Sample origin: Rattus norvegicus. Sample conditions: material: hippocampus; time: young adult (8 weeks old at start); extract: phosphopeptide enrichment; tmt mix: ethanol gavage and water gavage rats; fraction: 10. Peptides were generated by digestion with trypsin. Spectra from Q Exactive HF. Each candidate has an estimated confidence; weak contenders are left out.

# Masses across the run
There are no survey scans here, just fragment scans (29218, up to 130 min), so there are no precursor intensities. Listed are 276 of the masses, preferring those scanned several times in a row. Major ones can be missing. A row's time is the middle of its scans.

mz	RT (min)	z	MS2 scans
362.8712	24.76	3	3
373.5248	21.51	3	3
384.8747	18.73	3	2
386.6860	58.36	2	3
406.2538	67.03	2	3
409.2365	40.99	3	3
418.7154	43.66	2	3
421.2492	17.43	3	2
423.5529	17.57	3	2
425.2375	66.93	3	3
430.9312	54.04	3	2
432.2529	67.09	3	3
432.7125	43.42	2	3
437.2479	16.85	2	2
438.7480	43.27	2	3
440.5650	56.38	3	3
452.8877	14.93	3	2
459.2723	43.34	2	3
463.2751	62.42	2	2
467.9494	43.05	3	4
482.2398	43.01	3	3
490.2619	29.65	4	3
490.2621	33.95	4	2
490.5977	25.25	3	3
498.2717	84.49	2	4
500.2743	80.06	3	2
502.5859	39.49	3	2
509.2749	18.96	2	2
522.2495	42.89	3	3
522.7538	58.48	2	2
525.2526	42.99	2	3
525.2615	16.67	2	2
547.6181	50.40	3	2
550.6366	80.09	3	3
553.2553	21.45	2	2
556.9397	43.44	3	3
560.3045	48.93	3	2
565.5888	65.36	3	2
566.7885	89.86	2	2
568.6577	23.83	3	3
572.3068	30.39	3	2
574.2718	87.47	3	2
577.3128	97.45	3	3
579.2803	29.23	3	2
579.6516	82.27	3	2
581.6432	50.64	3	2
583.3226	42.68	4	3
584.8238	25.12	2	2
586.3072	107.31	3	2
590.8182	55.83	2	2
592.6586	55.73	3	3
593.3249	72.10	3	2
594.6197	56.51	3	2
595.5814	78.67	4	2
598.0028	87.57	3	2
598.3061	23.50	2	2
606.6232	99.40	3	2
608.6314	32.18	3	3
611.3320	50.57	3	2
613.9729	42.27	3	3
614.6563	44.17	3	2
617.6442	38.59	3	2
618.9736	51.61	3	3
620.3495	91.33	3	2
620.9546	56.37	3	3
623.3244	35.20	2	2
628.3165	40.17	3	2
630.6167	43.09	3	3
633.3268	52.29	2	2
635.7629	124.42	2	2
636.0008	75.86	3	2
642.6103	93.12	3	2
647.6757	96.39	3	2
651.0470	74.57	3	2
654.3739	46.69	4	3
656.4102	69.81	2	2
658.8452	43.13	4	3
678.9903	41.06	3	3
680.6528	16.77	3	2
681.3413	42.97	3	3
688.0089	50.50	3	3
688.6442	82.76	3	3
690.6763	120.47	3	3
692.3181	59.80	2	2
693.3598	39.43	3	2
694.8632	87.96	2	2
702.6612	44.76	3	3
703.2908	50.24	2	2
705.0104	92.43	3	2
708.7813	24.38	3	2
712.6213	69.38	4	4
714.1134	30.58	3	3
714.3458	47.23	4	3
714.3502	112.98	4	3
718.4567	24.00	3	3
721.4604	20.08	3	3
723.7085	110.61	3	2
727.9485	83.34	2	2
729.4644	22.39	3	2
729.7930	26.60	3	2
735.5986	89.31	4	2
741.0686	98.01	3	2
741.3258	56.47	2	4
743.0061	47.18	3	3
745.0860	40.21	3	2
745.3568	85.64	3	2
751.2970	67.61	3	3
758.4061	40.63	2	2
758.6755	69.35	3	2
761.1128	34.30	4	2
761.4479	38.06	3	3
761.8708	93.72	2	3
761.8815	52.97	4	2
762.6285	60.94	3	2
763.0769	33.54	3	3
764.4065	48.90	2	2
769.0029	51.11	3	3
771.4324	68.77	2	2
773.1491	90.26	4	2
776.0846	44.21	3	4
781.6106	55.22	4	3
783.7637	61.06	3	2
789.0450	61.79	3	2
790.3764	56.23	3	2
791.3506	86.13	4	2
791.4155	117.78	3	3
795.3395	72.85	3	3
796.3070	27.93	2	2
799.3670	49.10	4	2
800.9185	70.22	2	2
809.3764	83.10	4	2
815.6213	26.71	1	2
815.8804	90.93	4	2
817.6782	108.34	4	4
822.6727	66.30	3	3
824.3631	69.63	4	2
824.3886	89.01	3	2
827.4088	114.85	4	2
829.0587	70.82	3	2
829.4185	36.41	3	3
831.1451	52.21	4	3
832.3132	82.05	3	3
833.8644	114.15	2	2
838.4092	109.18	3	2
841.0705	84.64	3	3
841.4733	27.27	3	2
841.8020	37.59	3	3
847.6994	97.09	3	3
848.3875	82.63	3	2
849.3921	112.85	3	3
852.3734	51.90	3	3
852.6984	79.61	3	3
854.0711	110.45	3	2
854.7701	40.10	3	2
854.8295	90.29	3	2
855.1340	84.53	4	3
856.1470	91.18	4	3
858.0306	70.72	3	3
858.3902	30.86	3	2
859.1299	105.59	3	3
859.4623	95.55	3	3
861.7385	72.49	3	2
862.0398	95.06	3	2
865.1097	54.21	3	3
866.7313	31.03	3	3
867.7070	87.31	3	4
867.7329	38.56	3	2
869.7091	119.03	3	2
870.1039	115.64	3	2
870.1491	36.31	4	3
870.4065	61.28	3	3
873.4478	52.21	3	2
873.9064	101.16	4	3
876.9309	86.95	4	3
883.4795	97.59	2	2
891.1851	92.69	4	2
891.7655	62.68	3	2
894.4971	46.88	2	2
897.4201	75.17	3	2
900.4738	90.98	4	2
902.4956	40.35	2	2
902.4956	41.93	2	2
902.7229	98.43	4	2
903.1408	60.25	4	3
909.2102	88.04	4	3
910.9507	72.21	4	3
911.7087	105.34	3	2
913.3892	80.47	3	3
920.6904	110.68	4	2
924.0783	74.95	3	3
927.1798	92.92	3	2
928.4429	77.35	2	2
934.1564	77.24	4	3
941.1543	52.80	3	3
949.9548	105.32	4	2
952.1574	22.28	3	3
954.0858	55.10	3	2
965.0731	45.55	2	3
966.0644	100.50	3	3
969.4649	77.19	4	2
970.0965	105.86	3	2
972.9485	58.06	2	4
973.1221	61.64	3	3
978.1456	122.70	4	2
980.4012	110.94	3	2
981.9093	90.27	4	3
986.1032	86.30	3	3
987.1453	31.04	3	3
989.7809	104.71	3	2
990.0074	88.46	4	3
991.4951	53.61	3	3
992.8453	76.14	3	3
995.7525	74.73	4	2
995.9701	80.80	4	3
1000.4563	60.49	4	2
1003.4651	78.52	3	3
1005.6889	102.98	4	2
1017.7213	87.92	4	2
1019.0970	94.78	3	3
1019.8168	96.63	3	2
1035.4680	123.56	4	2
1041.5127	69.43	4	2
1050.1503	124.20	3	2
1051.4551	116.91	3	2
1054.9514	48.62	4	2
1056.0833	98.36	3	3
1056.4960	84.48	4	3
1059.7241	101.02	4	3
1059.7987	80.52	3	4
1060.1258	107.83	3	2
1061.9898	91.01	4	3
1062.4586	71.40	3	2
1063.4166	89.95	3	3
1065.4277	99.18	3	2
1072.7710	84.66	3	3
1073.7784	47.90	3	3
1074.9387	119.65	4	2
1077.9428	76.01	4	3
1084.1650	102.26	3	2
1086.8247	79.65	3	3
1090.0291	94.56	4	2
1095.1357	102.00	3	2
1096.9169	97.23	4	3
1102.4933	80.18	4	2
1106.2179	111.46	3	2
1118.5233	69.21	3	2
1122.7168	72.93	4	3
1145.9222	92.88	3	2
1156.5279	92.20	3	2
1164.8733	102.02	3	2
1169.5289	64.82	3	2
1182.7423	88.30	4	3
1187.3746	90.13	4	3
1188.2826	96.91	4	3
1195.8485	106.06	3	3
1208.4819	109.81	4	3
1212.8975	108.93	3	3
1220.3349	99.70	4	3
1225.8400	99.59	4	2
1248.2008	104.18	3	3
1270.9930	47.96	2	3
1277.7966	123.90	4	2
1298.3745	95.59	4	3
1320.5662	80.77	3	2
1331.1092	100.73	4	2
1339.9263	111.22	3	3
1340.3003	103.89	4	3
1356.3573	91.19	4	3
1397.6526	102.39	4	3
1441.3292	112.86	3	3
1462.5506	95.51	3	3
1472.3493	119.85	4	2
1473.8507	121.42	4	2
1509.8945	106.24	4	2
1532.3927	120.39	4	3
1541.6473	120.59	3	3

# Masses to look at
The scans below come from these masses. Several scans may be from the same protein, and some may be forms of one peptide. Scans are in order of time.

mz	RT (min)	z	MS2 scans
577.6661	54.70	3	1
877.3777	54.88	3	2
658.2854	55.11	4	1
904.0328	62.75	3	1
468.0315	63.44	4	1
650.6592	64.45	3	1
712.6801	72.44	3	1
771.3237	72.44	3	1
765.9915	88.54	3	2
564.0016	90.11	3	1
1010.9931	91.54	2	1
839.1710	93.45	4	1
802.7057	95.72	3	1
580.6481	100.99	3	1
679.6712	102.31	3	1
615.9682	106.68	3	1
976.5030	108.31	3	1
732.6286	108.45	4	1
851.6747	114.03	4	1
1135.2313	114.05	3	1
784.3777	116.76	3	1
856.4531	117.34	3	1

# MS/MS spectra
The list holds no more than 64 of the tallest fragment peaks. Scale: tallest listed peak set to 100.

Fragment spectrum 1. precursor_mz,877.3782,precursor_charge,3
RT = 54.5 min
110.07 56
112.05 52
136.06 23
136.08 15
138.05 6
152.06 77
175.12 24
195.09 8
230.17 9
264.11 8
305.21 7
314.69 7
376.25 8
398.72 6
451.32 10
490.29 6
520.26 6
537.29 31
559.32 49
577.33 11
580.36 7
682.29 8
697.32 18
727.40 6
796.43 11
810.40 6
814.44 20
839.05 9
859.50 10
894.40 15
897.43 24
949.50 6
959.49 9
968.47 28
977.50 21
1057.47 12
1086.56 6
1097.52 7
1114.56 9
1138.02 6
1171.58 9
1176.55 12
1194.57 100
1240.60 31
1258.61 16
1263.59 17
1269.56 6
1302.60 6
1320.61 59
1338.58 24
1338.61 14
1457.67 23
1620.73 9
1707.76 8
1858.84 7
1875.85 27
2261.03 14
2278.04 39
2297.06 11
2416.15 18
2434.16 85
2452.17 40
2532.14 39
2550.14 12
Putative peptide: [TMTpro]-AGGS[Phospho]PASYHGS[Phospho]PEASLC[Carbamidomethyl]PQHR 99%
Fragment assignments: 1194.57 -> y10, 1320.61 -> y12-H3PO4, 110.07 -> imm H, 559.32 -> b4-H3PO4, 537.29 -> y4, 968.47 -> y8, 1875.85 -> y17-H3PO4, 1338.58 -> b11-H3PO4, 175.12 -> y1, 897.43 -> y7, 1457.67 -> y13-H3PO4, 977.50 -> b8-H3PO4, 814.44 -> b7-H3PO4, 697.32 -> y5, 1263.59 -> y11-H3PO4, 136.08 -> imm Y, 894.40 -> b7-H2O, 1057.47 -> b8-H2O, 1176.55 -> y10-H2O, 1620.73 -> y14-H3PO4, 1114.56 -> b9-H3PO4, 1171.58 -> b10-H3PO4, 195.09 -> int HG, 376.25 -> b1, 1707.76 -> y15-H3PO4, 305.21 -> tag ion, 1097.52 -> y9, 727.40 -> b6-H3PO4, 490.29 -> b3, 810.40 -> y6, 1269.56 -> b10, 520.26 -> y4-NH3

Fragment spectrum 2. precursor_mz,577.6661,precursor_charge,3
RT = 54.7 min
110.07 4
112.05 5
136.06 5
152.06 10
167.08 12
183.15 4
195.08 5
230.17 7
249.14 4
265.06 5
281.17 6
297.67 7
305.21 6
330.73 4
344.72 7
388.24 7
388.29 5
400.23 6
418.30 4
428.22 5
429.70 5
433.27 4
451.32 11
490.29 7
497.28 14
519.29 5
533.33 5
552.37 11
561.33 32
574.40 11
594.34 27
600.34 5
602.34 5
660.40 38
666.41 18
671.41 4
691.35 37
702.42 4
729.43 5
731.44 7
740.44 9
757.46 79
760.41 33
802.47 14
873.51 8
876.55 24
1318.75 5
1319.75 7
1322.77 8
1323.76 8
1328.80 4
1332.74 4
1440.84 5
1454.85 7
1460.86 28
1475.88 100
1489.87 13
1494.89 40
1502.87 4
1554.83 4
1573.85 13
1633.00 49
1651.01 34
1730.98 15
Putative peptide: [TMTpro]-LRNS[Phospho]PINTK[TMTpro] 99%
Fragment assignments: 757.46 -> b4-H3PO4, 876.55 -> y5, 666.41 -> y3, 1730.98 -> prec, 451.32 -> y1, 574.40 -> b2, 552.37 -> y2, 344.72 -> b3^2, 305.21 -> tag ion, 428.22 -> b4^2, 671.41 -> b3-NH3, 418.30 -> b1

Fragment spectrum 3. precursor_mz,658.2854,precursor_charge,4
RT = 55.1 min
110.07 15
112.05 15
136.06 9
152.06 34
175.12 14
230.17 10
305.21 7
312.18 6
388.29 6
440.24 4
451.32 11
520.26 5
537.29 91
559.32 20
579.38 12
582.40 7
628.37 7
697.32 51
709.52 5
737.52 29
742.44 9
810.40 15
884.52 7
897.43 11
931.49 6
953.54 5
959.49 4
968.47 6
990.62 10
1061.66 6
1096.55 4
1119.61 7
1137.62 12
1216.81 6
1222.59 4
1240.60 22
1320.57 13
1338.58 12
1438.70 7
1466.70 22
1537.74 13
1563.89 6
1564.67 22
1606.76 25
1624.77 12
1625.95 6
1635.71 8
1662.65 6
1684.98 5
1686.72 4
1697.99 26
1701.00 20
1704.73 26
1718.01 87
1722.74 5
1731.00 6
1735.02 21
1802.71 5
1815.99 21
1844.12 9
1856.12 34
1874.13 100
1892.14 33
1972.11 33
Putative peptide: [TMTpro]-AGGS[Phospho]PASYHGS[Phospho]PEASLC[Carbamidomethyl]PQHR 45%; [TMTpro]-AGGS[Phospho]PAS[Phospho]YHGSPEASLC[Carbamidomethyl]PQHR 35%; [TMTpro]-AGGS[Phospho]PASY[Phospho]HGSPEASLC[Carbamidomethyl]PQHR 10%; [TMTpro]-AGGSPAS[Phospho]YHGS[Phospho]PEASLC[Carbamidomethyl]PQHR 5%
Fragment assignments, taking the likeliest candidate: 537.29 -> y4, 697.32 -> y5, 1564.67 -> b13-H3PO4, 559.32 -> b4-H3PO4, 110.07 -> imm H, 810.40 -> y6, 175.12 -> y1, 1338.58 -> b11-H3PO4, 897.43 -> y7, 1635.71 -> b14-H3PO4, 305.21 -> tag ion, 968.47 -> y8, 312.18 -> y2, 1662.65 -> b13, 1722.74 -> b15-H3PO4, 1802.71 -> b15-H2O, 520.26 -> y4-NH3, 440.24 -> y3

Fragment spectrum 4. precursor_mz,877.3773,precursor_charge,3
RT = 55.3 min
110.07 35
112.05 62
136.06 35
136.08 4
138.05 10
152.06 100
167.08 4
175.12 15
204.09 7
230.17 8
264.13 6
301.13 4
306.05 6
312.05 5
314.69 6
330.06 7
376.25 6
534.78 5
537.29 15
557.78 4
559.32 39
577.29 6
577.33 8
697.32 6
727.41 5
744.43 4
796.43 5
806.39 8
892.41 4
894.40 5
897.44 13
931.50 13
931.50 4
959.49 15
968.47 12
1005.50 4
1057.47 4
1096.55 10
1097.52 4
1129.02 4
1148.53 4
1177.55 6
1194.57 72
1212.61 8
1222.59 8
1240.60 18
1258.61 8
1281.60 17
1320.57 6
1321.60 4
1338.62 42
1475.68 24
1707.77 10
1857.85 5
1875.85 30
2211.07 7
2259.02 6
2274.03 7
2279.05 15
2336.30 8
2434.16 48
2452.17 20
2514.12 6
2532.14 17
The same precursor as scan 1. A modification may sit on another residue here, which would move the fragments between the two sites. Shared peaks include scan 1's b1, y1, y4, y5, y7, y8, y9 and y10.
Putative peptide: [TMTpro]-AGGS[Phospho]PAS[Phospho]YHGSPEASLC[Carbamidomethyl]PQHR 99%
Fragment assignments: 1194.57 -> y10, 1338.62 -> y12, 559.32 -> b4-H3PO4, 110.07 -> imm H, 1875.85 -> y17-H3PO4, 1475.68 -> y13, 1281.60 -> y11, 537.29 -> y4, 175.12 -> y1, 897.44 -> y7, 968.47 -> y8, 1707.77 -> y15-H3PO4, 376.25 -> b1, 697.32 -> y5, 1177.55 -> y10-NH3, 894.40 -> b7-H3PO4, 727.41 -> b6-H3PO4, 1097.52 -> y9, 301.13 -> int YH, 1321.60 -> y12-NH3, 136.08 -> imm Y, 1057.47 -> b8-H3PO4

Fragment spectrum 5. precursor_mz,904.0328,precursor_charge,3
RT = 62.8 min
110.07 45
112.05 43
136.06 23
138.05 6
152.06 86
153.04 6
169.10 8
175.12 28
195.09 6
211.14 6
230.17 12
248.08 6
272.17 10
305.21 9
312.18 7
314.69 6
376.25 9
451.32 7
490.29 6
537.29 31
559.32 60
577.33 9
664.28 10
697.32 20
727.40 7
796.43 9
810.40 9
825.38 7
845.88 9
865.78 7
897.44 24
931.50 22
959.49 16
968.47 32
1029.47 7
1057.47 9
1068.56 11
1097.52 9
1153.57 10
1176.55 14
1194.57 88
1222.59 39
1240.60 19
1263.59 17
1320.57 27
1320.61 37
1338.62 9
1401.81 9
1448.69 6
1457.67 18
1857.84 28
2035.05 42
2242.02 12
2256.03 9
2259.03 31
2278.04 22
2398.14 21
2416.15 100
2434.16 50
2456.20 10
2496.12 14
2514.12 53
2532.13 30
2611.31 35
Against scan 1, this peptide measures about 79.96 Da heavier. Shared peaks include that scan's y1, y4, y5, y6, y7, y8, y9 and y10.
Putative peptide: [TMTpro]-AGGS[Phospho]PAS[Phospho]YHGS[Phospho]PEASLC[Carbamidomethyl]PQHR 75%; [TMTpro]-AGGS[Phospho]PASY[Phospho]HGS[Phospho]PEASLC[Carbamidomethyl]PQHR 20%
Fragment assignments, taking the likeliest candidate: 1194.57 -> y10, 559.32 -> b4-H3PO4, 110.07 -> imm H, 1320.61 -> y12-H3PO4, 968.47 -> y8, 537.29 -> y4, 175.12 -> y1, 897.44 -> y7, 697.32 -> y5, 1457.67 -> y13-H3PO4, 1263.59 -> y11-H3PO4, 1176.55 -> y10-H2O, 376.25 -> b1, 810.40 -> y6, 305.21 -> tag ion, 1057.47 -> b8-H3PO4, 1097.52 -> y9, 825.38 -> b6, 727.40 -> b6-H3PO4, 312.18 -> y2, 490.29 -> b3

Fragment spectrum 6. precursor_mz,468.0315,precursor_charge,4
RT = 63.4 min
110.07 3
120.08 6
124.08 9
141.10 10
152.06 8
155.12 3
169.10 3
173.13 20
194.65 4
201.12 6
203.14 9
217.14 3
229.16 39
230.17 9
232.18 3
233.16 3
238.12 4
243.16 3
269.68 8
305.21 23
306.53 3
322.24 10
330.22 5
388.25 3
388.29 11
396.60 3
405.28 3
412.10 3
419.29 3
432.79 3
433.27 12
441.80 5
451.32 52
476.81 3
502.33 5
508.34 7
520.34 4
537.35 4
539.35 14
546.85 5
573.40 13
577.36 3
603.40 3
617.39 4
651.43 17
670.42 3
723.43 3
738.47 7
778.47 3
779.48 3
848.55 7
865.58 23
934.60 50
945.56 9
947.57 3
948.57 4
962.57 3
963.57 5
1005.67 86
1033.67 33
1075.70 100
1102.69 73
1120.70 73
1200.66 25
Putative peptide: [TMTpro]-QK[TMTpro]S[Phospho]VSLSK[TMTpro] 98%
Fragment assignments: 1120.70 -> b5-H3PO4, 451.32 -> y1, 934.60 -> b3-H3PO4, 1033.67 -> b4-H3PO4, 1200.66 -> b5-H2O, 865.58 -> b2, 305.21 -> tag ion, 651.43 -> y3, 433.27 -> b1, 269.68 -> y2^2, 738.47 -> y4, 848.55 -> b2-NH3, 520.34 -> y2-H2O, 617.39 -> b6-H3PO4^2, 405.28 -> a1

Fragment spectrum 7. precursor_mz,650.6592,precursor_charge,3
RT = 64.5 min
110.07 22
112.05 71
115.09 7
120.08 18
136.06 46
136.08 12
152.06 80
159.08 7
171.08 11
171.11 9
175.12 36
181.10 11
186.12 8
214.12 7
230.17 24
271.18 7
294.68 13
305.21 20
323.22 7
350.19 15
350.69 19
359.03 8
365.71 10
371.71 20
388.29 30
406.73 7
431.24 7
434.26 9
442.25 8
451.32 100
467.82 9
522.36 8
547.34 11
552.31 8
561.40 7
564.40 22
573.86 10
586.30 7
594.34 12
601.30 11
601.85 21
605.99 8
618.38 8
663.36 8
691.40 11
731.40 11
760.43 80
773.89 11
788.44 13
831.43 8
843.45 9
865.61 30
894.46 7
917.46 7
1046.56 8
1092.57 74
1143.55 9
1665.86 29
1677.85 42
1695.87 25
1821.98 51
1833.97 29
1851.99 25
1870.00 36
Putative peptide: none found

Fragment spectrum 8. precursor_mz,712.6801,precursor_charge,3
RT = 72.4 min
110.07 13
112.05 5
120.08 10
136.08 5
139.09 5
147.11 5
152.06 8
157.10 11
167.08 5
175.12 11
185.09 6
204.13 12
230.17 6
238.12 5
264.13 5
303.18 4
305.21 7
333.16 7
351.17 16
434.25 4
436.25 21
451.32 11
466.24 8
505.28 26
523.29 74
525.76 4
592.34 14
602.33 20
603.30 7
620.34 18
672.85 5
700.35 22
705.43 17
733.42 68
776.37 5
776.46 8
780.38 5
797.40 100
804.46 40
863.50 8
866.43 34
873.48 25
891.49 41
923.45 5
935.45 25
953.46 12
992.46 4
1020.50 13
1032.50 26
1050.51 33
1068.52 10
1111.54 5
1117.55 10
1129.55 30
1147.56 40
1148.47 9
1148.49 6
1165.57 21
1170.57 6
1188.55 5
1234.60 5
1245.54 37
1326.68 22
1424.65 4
Putative peptide: [TMTpro]-MSPLASPPSS[Phospho]PPHYQR 98%
Fragment assignments: 797.40 -> y6, 523.29 -> b2, 733.42 -> b4, 891.49 -> b6, 804.46 -> b5, 1147.56 -> y10-H3PO4, 1245.54 -> y10, 866.43 -> y7-H3PO4, 1050.51 -> y9-H3PO4, 505.28 -> b2-H2O, 873.48 -> b6-H2O, 700.35 -> y5, 436.25 -> b1, 602.33 -> b3-H2O, 620.34 -> b3, 705.43 -> a4, 592.34 -> a3, 110.07 -> imm H, 953.46 -> y8-H3PO4, 175.12 -> y1, 157.10 -> int SP-CO, 1068.52 -> prec^2, 863.50 -> a6, 466.24 -> y3, 776.46 -> a5, 603.30 -> y4, 305.21 -> tag ion, 1148.49 -> y9, 185.09 -> int SP, 167.08 -> int SP-H2O, 780.38 -> y6-NH3, 136.08 -> imm Y, 1234.60 -> y11-H3PO4, 525.76 -> y9-H3PO4^2, 303.18 -> y2

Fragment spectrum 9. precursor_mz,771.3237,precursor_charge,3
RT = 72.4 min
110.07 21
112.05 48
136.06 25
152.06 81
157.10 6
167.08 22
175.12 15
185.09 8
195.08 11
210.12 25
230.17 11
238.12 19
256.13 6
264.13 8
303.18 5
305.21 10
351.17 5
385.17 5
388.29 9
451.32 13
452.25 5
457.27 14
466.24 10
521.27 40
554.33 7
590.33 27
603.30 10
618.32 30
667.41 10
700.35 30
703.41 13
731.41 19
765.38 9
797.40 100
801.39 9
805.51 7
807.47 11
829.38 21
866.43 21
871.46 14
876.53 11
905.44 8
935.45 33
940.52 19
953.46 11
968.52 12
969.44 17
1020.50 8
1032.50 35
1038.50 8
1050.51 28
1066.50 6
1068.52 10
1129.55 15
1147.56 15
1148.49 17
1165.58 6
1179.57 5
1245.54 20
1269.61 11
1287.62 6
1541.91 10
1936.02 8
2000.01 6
Relative to scan 8, the neutral mass is about 175.93 Da heavier. Recurring here: scan 8's y1, y2, y3, y4, y5, y6, y9 and y10.
Putative peptide: [TMTpro]-M[Oxidation]S[Phospho]PLAS[Phospho]PPSS[Phospho]PPHYQR 98%
Fragment assignments: 797.40 -> y6, 521.27 -> b2-H3PO4, 618.32 -> b3-H3PO4, 700.35 -> y5, 1050.51 -> y9-H3PO4, 167.08 -> int PS-H2O, 866.43 -> y7-H3PO4, 829.38 -> b4, 110.07 -> imm H, 1245.54 -> y10, 731.41 -> b4-H3PO4, 969.44 -> b6-H3PO4, 1148.49 -> y9, 1147.56 -> y10-H3PO4, 175.12 -> y1, 953.46 -> y8-H3PO4, 466.24 -> y3, 603.30 -> y4, 305.21 -> tag ion, 765.38 -> b4-CH4SO, 801.39 -> a4, 185.09 -> int PS, 157.10 -> int PS-CO, 1066.50 -> b7-H3PO4, 303.18 -> y2, 452.25 -> b1

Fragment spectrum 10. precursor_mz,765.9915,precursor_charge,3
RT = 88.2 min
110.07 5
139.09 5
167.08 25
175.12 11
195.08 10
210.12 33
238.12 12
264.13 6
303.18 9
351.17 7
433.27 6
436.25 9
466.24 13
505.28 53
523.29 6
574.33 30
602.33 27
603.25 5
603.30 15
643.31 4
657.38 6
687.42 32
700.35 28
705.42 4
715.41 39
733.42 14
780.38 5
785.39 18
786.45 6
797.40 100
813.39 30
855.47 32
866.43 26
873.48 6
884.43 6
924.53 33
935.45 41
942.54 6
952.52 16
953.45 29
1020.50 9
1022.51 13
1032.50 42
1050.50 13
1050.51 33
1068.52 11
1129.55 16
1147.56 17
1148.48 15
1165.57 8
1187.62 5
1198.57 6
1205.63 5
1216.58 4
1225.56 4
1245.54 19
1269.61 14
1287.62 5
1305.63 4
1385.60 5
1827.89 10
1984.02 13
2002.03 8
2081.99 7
Relative to scan 8, the neutral mass is about 159.93 Da heavier. Shared peaks include scan 8's b1, y1, y2, y3, y4, y5 and y6.
Putative peptide: [TMTpro]-MS[Phospho]PLAS[Phospho]PPSS[Phospho]PPHYQR 98%
Fragment assignments: 797.40 -> y6, 505.28 -> b2-H3PO4, 715.41 -> b4-H3PO4, 1050.51 -> y9-H3PO4, 813.39 -> b4, 953.45 -> b6-H3PO4, 700.35 -> y5, 602.33 -> b3-H3PO4, 1245.54 -> b8, 785.39 -> a4, 1147.56 -> b8-H3PO4, 1148.48 -> b7, 603.30 -> y4, 466.24 -> y3, 1050.50 -> b7-H3PO4, 175.12 -> y1, 436.25 -> b1, 303.18 -> y2, 786.45 -> b5-H3PO4, 884.43 -> b5, 603.25 -> b2, 780.38 -> y6-NH3, 1385.60 -> y12-H3PO4, 110.07 -> imm H

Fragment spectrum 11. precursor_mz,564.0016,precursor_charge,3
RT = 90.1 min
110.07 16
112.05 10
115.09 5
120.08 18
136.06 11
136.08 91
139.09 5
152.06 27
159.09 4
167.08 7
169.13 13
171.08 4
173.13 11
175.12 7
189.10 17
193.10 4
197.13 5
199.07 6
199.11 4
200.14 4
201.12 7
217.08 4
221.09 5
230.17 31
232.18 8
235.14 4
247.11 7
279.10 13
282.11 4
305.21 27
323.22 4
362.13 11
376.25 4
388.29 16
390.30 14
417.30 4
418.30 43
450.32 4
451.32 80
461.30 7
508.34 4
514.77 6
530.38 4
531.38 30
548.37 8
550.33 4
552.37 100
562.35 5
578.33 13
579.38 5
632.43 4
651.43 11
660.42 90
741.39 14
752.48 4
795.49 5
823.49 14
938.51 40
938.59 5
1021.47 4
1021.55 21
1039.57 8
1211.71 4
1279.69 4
Putative peptide: [TMTpro]-LLEYDTVTK[TMTpro] 99%
Fragment assignments: 552.37 -> y2, 136.08 -> imm Y, 660.42 -> b3, 451.32 -> y1, 418.30 -> b1, 938.51 -> b5, 531.38 -> b2, 305.21 -> tag ion, 1021.55 -> b6-H2O, 390.30 -> a1, 823.49 -> b4, 279.10 -> int YD, 651.43 -> y3, 173.13 -> int TV-CO, 1039.57 -> b6, 201.12 -> int TV, 199.07 -> int DT-H2O, 795.49 -> a4, 217.08 -> int DT, 632.43 -> a3, 752.48 -> y4

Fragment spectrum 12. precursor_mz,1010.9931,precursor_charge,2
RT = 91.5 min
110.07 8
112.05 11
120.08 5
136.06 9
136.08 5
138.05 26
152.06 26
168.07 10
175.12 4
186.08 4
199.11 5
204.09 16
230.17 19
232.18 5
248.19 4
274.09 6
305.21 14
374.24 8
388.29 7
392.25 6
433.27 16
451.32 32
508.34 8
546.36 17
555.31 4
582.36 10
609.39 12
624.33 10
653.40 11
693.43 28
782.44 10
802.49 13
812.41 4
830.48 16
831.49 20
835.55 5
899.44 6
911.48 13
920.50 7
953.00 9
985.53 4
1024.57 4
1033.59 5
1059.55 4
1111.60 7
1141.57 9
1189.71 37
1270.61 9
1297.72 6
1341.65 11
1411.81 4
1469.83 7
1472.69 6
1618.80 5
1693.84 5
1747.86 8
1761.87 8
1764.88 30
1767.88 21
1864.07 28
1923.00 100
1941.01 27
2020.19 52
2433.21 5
Putative peptide: [TMTpro]-SYS[Phospho]STSIEEAMK[TMTpro] 75%; [TMTpro]-SYSS[Phospho]TSIEEAMK[TMTpro] 15%; [TMTpro]-SYSST[Phospho]SIEEAMK[TMTpro] 5%
Fragment assignments, taking the likeliest candidate: 451.32 -> y1, 305.21 -> tag ion, 911.48 -> y5, 653.40 -> y3, 1341.65 -> b10-H3PO4, 624.33 -> b3-H3PO4, 582.36 -> y2, 782.44 -> y4, 1141.57 -> b8-H3PO4, 1270.61 -> b9-H3PO4, 1111.60 -> y7, 899.44 -> b6-H3PO4, 1472.69 -> b11-H3PO4, 392.25 -> b1, 136.08 -> imm Y, 1024.57 -> y6, 555.31 -> b2, 812.41 -> b5-H3PO4

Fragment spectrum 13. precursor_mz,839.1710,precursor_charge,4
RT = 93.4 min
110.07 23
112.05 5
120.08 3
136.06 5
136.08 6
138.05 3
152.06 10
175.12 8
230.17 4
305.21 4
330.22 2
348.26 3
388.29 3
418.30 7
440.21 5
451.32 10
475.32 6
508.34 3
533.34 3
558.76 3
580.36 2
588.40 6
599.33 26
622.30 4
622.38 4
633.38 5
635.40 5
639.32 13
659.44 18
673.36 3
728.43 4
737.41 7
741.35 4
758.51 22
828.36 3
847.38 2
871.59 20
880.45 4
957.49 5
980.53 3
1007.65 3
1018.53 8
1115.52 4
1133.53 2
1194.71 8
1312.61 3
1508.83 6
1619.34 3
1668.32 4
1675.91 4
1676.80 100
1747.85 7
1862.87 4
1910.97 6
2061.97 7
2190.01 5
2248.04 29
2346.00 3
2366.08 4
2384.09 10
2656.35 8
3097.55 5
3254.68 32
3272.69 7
Putative peptide: [TMTpro]-LGIAVIHGEAQDAESDLVDGRHS[Phospho]PPMVR 99%
Fragment assignments: 2248.04 -> y21-H3PO4, 599.33 -> y5, 110.07 -> imm H, 758.51 -> b5, 871.59 -> b6, 659.44 -> b4, 175.12 -> y1, 1018.53 -> y9-H3PO4, 1194.71 -> b9, 418.30 -> b1, 1747.85 -> y16-H3PO4, 2061.97 -> y19-H3PO4, 475.32 -> b2, 1508.83 -> b12, 588.40 -> b3, 1910.97 -> b16, 633.38 -> b10^2, 305.21 -> tag ion, 1862.87 -> y17-H3PO4, 2346.00 -> y21, 673.36 -> y12-H3PO4^2, 533.34 -> b8^2, 828.36 -> y22^3, 558.76 -> y9^2

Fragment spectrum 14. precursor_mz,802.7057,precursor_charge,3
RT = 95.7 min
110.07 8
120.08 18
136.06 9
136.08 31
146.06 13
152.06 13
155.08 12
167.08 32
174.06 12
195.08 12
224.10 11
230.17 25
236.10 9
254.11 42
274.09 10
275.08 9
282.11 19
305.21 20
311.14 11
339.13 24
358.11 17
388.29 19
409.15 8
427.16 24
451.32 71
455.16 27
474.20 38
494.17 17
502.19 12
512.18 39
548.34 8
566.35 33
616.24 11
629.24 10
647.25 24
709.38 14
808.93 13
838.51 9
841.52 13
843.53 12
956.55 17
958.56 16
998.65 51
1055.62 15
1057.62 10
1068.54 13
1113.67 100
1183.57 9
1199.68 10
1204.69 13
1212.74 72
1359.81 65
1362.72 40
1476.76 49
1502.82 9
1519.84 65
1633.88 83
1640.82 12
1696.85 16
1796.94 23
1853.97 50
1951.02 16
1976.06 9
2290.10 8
Putative peptide: [Acetyl]-MDS[Phospho]PGYNC[Carbamidomethyl]FVDK[TMTpro]DK[TMTpro] 99%
Fragment assignments: 1113.67 -> y4, 1633.88 -> y8, 1212.74 -> y5, 451.32 -> y1, 1519.84 -> y7, 1359.81 -> y6, 998.65 -> y3, 1853.97 -> y10, 512.18 -> b5-H3PO4, 566.35 -> y2, 136.08 -> imm Y, 455.16 -> b4-H3PO4, 1796.94 -> y9, 305.21 -> tag ion, 120.08 -> imm F, 358.11 -> b3-H3PO4, 1951.02 -> y11, 146.06 -> a1, 808.93 -> y8-NH3^2, 155.08 -> int PG, 174.06 -> b1, 1502.82 -> y7-NH3, 275.08 -> int NC[Carbamidomethyl], 548.34 -> y2-H2O

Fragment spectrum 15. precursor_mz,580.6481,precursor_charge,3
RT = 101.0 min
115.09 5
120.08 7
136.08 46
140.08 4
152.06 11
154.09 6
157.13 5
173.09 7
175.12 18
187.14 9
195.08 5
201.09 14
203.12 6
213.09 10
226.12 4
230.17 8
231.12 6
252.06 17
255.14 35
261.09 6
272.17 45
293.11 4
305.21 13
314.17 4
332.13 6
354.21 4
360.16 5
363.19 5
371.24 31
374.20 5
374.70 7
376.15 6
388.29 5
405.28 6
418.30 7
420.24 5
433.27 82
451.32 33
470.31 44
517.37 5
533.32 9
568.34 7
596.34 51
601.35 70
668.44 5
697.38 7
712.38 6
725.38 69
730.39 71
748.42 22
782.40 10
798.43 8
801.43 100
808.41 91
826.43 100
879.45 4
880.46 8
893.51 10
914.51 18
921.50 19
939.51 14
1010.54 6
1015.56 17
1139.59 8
Putative peptide: [TMTpro]-QYETLAEMVVPR 99%
Fragment assignments: 826.43 -> b4, 801.43 -> y7, 808.41 -> b4-H2O, 433.27 -> b1, 730.39 -> y6, 601.35 -> y5, 725.38 -> b3, 596.34 -> b2, 136.08 -> imm Y, 272.17 -> y2, 470.31 -> y4, 255.14 -> y2-NH3, 371.24 -> y3, 921.50 -> b5-H2O, 914.51 -> y8, 175.12 -> y1, 1015.56 -> y9, 939.51 -> b5, 201.09 -> int AE, 305.21 -> tag ion, 1139.59 -> b7, 798.43 -> a4, 697.38 -> a3, 568.34 -> a2, 173.09 -> int AE-CO, 203.12 -> int MV-CO, 261.09 -> int EM, 332.13 -> int AEM, 712.38 -> y6-H2O, 405.28 -> a1, 1010.54 -> b6, 231.12 -> int MV, 360.16 -> int EMV, 314.17 -> int LAE, 354.21 -> y3-NH3, 293.11 -> int YE

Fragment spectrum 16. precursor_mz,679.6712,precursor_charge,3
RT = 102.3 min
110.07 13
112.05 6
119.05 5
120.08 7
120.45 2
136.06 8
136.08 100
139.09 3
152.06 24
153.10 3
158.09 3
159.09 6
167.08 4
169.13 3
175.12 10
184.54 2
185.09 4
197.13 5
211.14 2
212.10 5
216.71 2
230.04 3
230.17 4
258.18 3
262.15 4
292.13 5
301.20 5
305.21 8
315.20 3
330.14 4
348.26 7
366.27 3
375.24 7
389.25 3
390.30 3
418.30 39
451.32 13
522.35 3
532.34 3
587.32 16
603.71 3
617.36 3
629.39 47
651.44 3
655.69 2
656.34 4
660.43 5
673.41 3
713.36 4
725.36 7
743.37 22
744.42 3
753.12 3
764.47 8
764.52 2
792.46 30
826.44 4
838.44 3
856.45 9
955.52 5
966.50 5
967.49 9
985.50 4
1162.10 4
Putative peptide: [TMTpro]-LPNYYQLSS[Phospho]PDLSR 90%; [TMTpro]-LPNYYQLS[Phospho]SPDLSR 10%
Fragment assignments, taking the likeliest candidate: 136.08 -> imm Y, 629.39 -> b3, 418.30 -> b1, 792.46 -> b4, 743.37 -> y7-H3PO4, 587.32 -> y5, 175.12 -> y1, 856.45 -> y8-H3PO4, 305.21 -> tag ion, 764.47 -> a4, 375.24 -> y3, 212.10 -> int PN, 955.52 -> b5, 292.13 -> int YQ, 656.34 -> y6-H3PO4, 262.15 -> y2, 158.09 -> y1-NH3, 390.30 -> a1

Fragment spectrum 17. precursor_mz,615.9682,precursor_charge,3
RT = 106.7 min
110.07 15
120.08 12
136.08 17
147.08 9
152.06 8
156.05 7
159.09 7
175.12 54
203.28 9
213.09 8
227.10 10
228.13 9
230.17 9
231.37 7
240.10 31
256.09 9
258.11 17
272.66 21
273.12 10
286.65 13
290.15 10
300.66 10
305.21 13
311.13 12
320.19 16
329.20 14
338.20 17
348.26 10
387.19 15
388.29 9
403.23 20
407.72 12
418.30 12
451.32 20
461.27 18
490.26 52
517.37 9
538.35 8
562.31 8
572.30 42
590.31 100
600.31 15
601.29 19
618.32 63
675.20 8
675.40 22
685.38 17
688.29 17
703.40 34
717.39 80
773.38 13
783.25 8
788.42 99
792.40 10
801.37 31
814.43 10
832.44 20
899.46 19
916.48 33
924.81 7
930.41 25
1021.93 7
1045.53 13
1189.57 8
Putative peptide: [TMTpro]-SS[Phospho]EIEQAVQSLDR 70%; [TMTpro]-S[Phospho]SEIEQAVQSLDR 25%
Fragment assignments, taking the likeliest candidate: 590.31 -> b3-H3PO4, 788.42 -> y7, 717.39 -> y6, 618.32 -> y5, 175.12 -> y1, 490.26 -> y4, 703.40 -> b4-H3PO4, 916.48 -> y8, 801.37 -> b4, 240.10 -> int EQ-H2O, 930.41 -> b5, 832.44 -> b5-H3PO4, 403.23 -> y3, 601.29 -> y5-NH3, 899.46 -> y8-NH3, 461.27 -> b2-H3PO4, 688.29 -> b3, 258.11 -> int EQ, 600.31 -> y5-H2O, 1045.53 -> y9, 773.38 -> a4, 305.21 -> tag ion, 290.15 -> y2, 300.66 -> y5-H2O^2, 273.12 -> y2-NH3, 228.13 -> int VQ

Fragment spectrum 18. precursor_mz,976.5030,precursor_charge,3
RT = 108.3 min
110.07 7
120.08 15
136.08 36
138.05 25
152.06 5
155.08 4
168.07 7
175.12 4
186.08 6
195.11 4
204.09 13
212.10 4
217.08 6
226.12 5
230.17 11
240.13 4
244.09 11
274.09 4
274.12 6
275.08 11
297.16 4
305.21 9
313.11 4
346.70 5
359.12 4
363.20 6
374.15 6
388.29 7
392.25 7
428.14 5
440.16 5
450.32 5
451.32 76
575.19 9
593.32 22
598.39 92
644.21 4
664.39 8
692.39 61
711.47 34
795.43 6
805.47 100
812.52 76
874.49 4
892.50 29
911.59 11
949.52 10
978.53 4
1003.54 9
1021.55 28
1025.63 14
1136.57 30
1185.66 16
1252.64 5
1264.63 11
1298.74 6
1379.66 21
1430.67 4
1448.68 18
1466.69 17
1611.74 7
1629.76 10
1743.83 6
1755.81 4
Putative peptide: [TMTpro]-SSNVLSEDQDSYLC[Carbamidomethyl]NVTLFK[TMTpro] 99%
Fragment assignments: 805.47 -> b5, 598.39 -> y2, 451.32 -> y1, 812.52 -> y4, 692.39 -> b4, 136.08 -> imm Y, 711.47 -> y3, 1136.57 -> b8, 892.50 -> b6, 1021.55 -> b7, 593.32 -> b3, 1379.66 -> b10, 1448.68 -> b11-H2O, 1466.69 -> b11, 1185.66 -> y7, 120.08 -> imm F, 1025.63 -> y6, 911.59 -> y5, 1264.63 -> b9, 244.09 -> int DQ, 275.08 -> int C[Carbamidomethyl]N, 1629.76 -> b12, 305.21 -> tag ion, 1003.54 -> b7-H2O, 664.39 -> a4, 392.25 -> b1, 1611.74 -> b12-H2O, 274.12 -> int LC[Carbamidomethyl], 374.15 -> int C[Carbamidomethyl]NV, 1298.74 -> y8, 217.08 -> int SE, 874.49 -> b6-H2O, 359.12 -> int DQD

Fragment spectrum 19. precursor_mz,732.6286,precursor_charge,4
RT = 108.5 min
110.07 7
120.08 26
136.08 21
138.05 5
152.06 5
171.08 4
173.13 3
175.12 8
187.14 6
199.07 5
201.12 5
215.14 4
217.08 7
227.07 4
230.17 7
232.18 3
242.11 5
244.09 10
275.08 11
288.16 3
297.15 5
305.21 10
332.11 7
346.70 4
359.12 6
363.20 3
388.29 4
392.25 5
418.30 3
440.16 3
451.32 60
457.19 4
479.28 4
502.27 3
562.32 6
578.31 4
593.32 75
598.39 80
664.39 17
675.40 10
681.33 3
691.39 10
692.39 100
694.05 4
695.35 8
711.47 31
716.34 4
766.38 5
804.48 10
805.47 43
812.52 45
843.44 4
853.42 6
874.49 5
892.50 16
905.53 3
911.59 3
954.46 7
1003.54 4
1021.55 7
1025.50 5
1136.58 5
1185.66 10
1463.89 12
The same neutral mass as scan 18, at another charge and at about the same time. Recurring here: scan 18's b7, b8, y1, y2, y3, y4, y5 and y7.
Putative peptide: [TMTpro]-SSNVLSEDQDSYLC[Carbamidomethyl]NVTLFK[TMTpro] 99%
Fragment assignments: 692.39 -> b4, 598.39 -> y2, 593.32 -> b3, 451.32 -> y1, 812.52 -> y4, 805.47 -> b5, 711.47 -> y3, 120.08 -> imm F, 136.08 -> imm Y, 664.39 -> a4, 892.50 -> b6, 275.08 -> int C[Carbamidomethyl]N, 244.09 -> int DQ, 1185.66 -> y7, 305.21 -> tag ion, 217.08 -> int SE, 332.11 -> int SED, 1021.55 -> b7, 187.14 -> int TL-CO, 359.12 -> int DQD, 874.49 -> b6-H2O, 201.12 -> int LS, 392.25 -> b1, 199.07 -> int SE-H2O, 1136.58 -> b8, 215.14 -> int TL, 1003.54 -> b7-H2O, 479.28 -> b2, 173.13 -> int LS-CO, 911.59 -> y5

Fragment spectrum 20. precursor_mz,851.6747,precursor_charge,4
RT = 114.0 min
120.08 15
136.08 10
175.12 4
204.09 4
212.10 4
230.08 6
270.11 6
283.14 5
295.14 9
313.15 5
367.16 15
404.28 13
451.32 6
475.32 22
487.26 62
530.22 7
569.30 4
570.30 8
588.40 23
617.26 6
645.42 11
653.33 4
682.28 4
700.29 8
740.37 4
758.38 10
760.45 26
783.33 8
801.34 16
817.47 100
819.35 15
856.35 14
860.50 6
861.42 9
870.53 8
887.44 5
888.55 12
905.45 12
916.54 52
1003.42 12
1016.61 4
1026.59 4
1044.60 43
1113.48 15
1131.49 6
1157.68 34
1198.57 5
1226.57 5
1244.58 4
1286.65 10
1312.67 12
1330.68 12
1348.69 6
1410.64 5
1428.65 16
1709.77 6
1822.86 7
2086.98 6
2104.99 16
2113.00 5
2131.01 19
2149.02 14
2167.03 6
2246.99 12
Putative peptide: [TMTpro]-VALGDGVQLPPGDYSTTPGGTLFSTT[Phospho]PGGTR 95%
Fragment assignments: 817.47 -> b6, 487.26 -> y5, 916.54 -> b7, 1044.60 -> b8, 1157.68 -> b9, 760.45 -> b5, 588.40 -> b3, 475.32 -> b2, 1428.65 -> y14, 367.16 -> int PPGD, 120.08 -> imm F, 856.35 -> y8, 2149.02 -> y22-H3PO4, 404.28 -> b1, 905.45 -> y9-H3PO4, 2246.99 -> y22, 1003.42 -> y9, 1330.68 -> y14-H3PO4, 888.55 -> a7, 645.42 -> b4, 136.08 -> imm Y, 758.38 -> y8-H3PO4, 570.30 -> y6-H3PO4, 530.22 -> int PPGDY, 270.11 -> int PGD, 230.08 -> int GDG, 617.26 -> int PPGDYS, 313.15 -> int TPGG, 1410.64 -> y14-H2O, 175.12 -> y1, 212.10 -> int PGG, 1016.61 -> a8, 1244.58 -> y24^2, 1026.59 -> b8-H2O

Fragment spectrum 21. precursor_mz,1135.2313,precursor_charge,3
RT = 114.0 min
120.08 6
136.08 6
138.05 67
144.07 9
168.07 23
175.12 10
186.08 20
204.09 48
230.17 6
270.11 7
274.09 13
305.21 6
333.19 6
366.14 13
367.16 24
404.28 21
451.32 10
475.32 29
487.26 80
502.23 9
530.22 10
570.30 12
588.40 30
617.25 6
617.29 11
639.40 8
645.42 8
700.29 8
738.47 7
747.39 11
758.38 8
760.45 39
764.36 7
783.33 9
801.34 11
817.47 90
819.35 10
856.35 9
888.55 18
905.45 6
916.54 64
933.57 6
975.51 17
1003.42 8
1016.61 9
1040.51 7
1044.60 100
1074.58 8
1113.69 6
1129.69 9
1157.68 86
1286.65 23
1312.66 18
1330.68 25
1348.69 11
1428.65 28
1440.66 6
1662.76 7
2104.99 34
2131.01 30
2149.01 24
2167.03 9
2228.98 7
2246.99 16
The same neutral mass as scan 20, in a different charge state and at about the same time. The peaks in common include scan 20's b8, b9, y1, y5, y8, y9, y14 and y22.
Putative peptide: [TMTpro]-VALGDGVQLPPGDYSTTPGGTLFSTT[Phospho]PGGTR 95%
Fragment assignments: 1044.60 -> b8, 817.47 -> b6, 1157.68 -> b9, 487.26 -> y5, 916.54 -> b7, 760.45 -> b5, 588.40 -> b3, 475.32 -> b2, 1428.65 -> y14, 1330.68 -> y14-H3PO4, 2149.01 -> y22-H3PO4, 367.16 -> int PPGD, 404.28 -> b1, 888.55 -> a7, 2246.99 -> y22, 570.30 -> y6-H3PO4, 530.22 -> int PPGDY, 175.12 -> y1, 1129.69 -> a9, 856.35 -> y8, 1016.61 -> a8, 645.42 -> b4, 758.38 -> y8-H3PO4, 1003.42 -> y9, 2228.98 -> y22-H2O, 270.11 -> int PGD, 120.08 -> imm F, 136.08 -> imm Y, 305.21 -> tag ion, 905.45 -> y9-H3PO4, 333.19 -> y3

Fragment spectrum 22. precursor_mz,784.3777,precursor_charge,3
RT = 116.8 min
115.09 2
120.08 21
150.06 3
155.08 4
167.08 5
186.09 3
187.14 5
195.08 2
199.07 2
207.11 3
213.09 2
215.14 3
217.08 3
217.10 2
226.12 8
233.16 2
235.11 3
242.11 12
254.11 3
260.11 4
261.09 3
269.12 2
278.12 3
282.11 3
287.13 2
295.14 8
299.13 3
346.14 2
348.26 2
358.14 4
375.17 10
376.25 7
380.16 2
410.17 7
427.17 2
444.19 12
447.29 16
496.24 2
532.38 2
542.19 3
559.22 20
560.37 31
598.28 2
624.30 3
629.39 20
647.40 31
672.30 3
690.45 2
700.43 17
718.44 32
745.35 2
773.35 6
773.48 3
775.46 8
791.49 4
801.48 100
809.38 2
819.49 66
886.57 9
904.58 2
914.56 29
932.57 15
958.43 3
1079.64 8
Putative peptide: [TMTpro]-AALSATIFSEGQTLDS[Phospho]PQM 98%
Fragment assignments: 801.48 -> b6-H2O, 819.49 -> b6, 718.44 -> b5, 647.40 -> b4, 560.37 -> b3, 914.56 -> b7-H2O, 120.08 -> imm F, 629.39 -> b4-H2O, 559.22 -> y5-H3PO4, 700.43 -> b5-H2O, 447.29 -> b2, 932.57 -> b7, 444.19 -> y4-H3PO4, 375.17 -> y3, 226.12 -> int PQ, 1079.64 -> b8, 376.25 -> b1, 773.35 -> y7-H3PO4, 187.14 -> int TI-CO, 791.49 -> a6, 358.14 -> y3-NH3, 260.11 -> y2-H2O, 278.12 -> y2, 217.08 -> int SE, 261.09 -> y2-NH3, 235.11 -> int FS, 672.30 -> y6-H3PO4, 150.06 -> y1, 186.09 -> int GQ, 215.14 -> int TI, 207.11 -> int FS-CO, 958.43 -> y9-H3PO4, 269.12 -> int GQT-H2O, 904.58 -> a7, 217.10 -> int FS-H2O, 199.07 -> int SE-H2O, 348.26 -> a1, 287.13 -> int GQT, 690.45 -> a5, 532.38 -> a3

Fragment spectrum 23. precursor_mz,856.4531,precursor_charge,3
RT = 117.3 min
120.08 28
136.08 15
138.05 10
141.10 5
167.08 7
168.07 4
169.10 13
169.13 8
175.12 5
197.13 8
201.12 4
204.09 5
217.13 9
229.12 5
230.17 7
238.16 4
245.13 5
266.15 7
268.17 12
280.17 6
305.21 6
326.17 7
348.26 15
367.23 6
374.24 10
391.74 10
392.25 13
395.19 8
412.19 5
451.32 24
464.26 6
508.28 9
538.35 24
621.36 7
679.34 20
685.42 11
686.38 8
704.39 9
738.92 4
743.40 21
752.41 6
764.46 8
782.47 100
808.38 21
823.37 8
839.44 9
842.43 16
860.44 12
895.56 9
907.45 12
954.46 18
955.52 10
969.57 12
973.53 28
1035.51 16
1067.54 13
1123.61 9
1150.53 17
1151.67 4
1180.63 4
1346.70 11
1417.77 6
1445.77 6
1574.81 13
Putative peptide: [TMTpro]-SPNS[Phospho]AILLS[Phospho]PVEIPFSK[TMTpro] 85%; [TMTpro]-S[Phospho]PNSAILLS[Phospho]PVEIPFSK[TMTpro] 15%
Fragment assignments, taking the likeliest candidate: 782.47 -> y4, 120.08 -> imm F, 451.32 -> y1, 538.35 -> y2, 743.40 -> b5-H3PO4, 954.46 -> b6, 1067.54 -> b7, 392.25 -> b1, 1574.81 -> b12-H3PO4, 969.57 -> b7-H3PO4, 1346.70 -> b10-H3PO4, 685.42 -> y3, 391.74 -> y4^2, 895.56 -> y5, 217.13 -> int PF-CO, 197.13 -> int PV, 169.13 -> int PV-CO, 823.37 -> b5-H2O, 764.46 -> y4-H2O, 326.17 -> int PVE, 305.21 -> tag ion, 1445.77 -> b11-H3PO4, 229.12 -> int VE, 245.13 -> int PF, 1180.63 -> b8, 201.12 -> int VE-CO

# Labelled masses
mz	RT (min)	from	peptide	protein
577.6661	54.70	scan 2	[TMTpro]-LRNS[Phospho]PINTK[TMTpro]	Arpc5l
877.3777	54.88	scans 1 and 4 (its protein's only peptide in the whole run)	[TMTpro]-AGGS[Phospho]PASYHGS[Phospho]PEASLC[Carbamidomethyl]PQHR	Epn2 (rests on one peptide)
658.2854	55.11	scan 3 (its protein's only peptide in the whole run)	[TMTpro]-AGGS[Phospho]PASYHGS[Phospho]PEASLC[Carbamidomethyl]PQHR (site uncertain)	Epn2 (rests on one peptide)
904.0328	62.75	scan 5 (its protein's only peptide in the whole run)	[TMTpro]-AGGS[Phospho]PAS[Phospho]YHGS[Phospho]PEASLC[Carbamidomethyl]PQHR (site uncertain)	Epn2 (rests on one peptide)
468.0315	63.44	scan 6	[TMTpro]-QK[TMTpro]S[Phospho]VSLSK[TMTpro]	Tbc1d24
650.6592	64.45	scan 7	unknown	-
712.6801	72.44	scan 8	[TMTpro]-MSPLASPPSS[Phospho]PPHYQR	Reps2
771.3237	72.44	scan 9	[TMTpro]-M[Oxidation]S[Phospho]PLAS[Phospho]PPSS[Phospho]PPHYQR	Reps2
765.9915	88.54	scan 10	[TMTpro]-MS[Phospho]PLAS[Phospho]PPSS[Phospho]PPHYQR	Reps2
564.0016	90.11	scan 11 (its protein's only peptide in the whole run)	[TMTpro]-LLEYDTVTK[TMTpro]	Apmap (rests on one peptide)
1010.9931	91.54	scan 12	[TMTpro]-SYS[Phospho]STSIEEAMK[TMTpro] (site uncertain)	Reps2
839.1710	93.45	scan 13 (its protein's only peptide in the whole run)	[TMTpro]-LGIAVIHGEAQDAESDLVDGRHS[Phospho]PPMVR	Prpsap2 (rests on one peptide)
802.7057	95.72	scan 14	[Acetyl]-MDS[Phospho]PGYNC[Carbamidomethyl]FVDK[TMTpro]DK[TMTpro]	Tbc1d24
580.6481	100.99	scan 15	[TMTpro]-QYETLAEMVVPR	Atp6v1c1
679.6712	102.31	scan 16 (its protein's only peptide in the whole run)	[TMTpro]-LPNYYQLSS[Phospho]PDLSR (site uncertain)	Popdc3 (rests on one peptide)
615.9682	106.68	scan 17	[TMTpro]-SS[Phospho]EIEQAVQSLDR (site uncertain)	Arpc5l
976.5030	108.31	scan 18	[TMTpro]-SSNVLSEDQDSYLC[Carbamidomethyl]NVTLFK[TMTpro]	Atp6v1c1
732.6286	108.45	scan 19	[TMTpro]-SSNVLSEDQDSYLC[Carbamidomethyl]NVTLFK[TMTpro]	Atp6v1c1
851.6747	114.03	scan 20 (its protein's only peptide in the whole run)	[TMTpro]-VALGDGVQLPPGDYSTTPGGTLFSTT[Phospho]PGGTR	Eif4ebp1 (rests on one peptide)
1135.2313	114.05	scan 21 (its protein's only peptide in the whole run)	[TMTpro]-VALGDGVQLPPGDYSTTPGGTLFSTT[Phospho]PGGTR	Eif4ebp1 (rests on one peptide)
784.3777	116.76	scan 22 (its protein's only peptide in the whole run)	[TMTpro]-AALSATIFSEGQTLDS[Phospho]PQM	Mri1 (rests on one peptide)
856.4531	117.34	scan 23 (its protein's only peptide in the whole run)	[TMTpro]-SPNS[Phospho]AILLS[Phospho]PVEIPFSK[TMTpro] (site uncertain)	Sybu (rests on one peptide)

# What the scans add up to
- Scans 2 and 17: 2 peptides of Actin-related protein 2/3 complex subunit 5-like protein (Arpc5l, A1L108). These scans cover residues 61-69 and 90-102 of its 153 residues.
- Scans 6 and 14: 2 peptides of TBC1 domain family member 24 (Tbc1d24, A0A0G2K5B0). These scans cover residues 1-14 and 320-327 of its 562 residues.
- Scans 8, 9, 10 and 12: 2 peptides of Similar to RalBP1 associated Eps domain containing protein 2 (RalBP1-interacting protein 2) (Predicted) (Reps2, A6K2P2). These scans cover residues 177-192 and 450-461 of its 649 residues.
- Scans 15, 18 and 19: 2 peptides of V-type proton ATPase subunit C 1 (Atp6v1c1, Q5FVI6). These scans cover residues 200-231 of its 382 residues.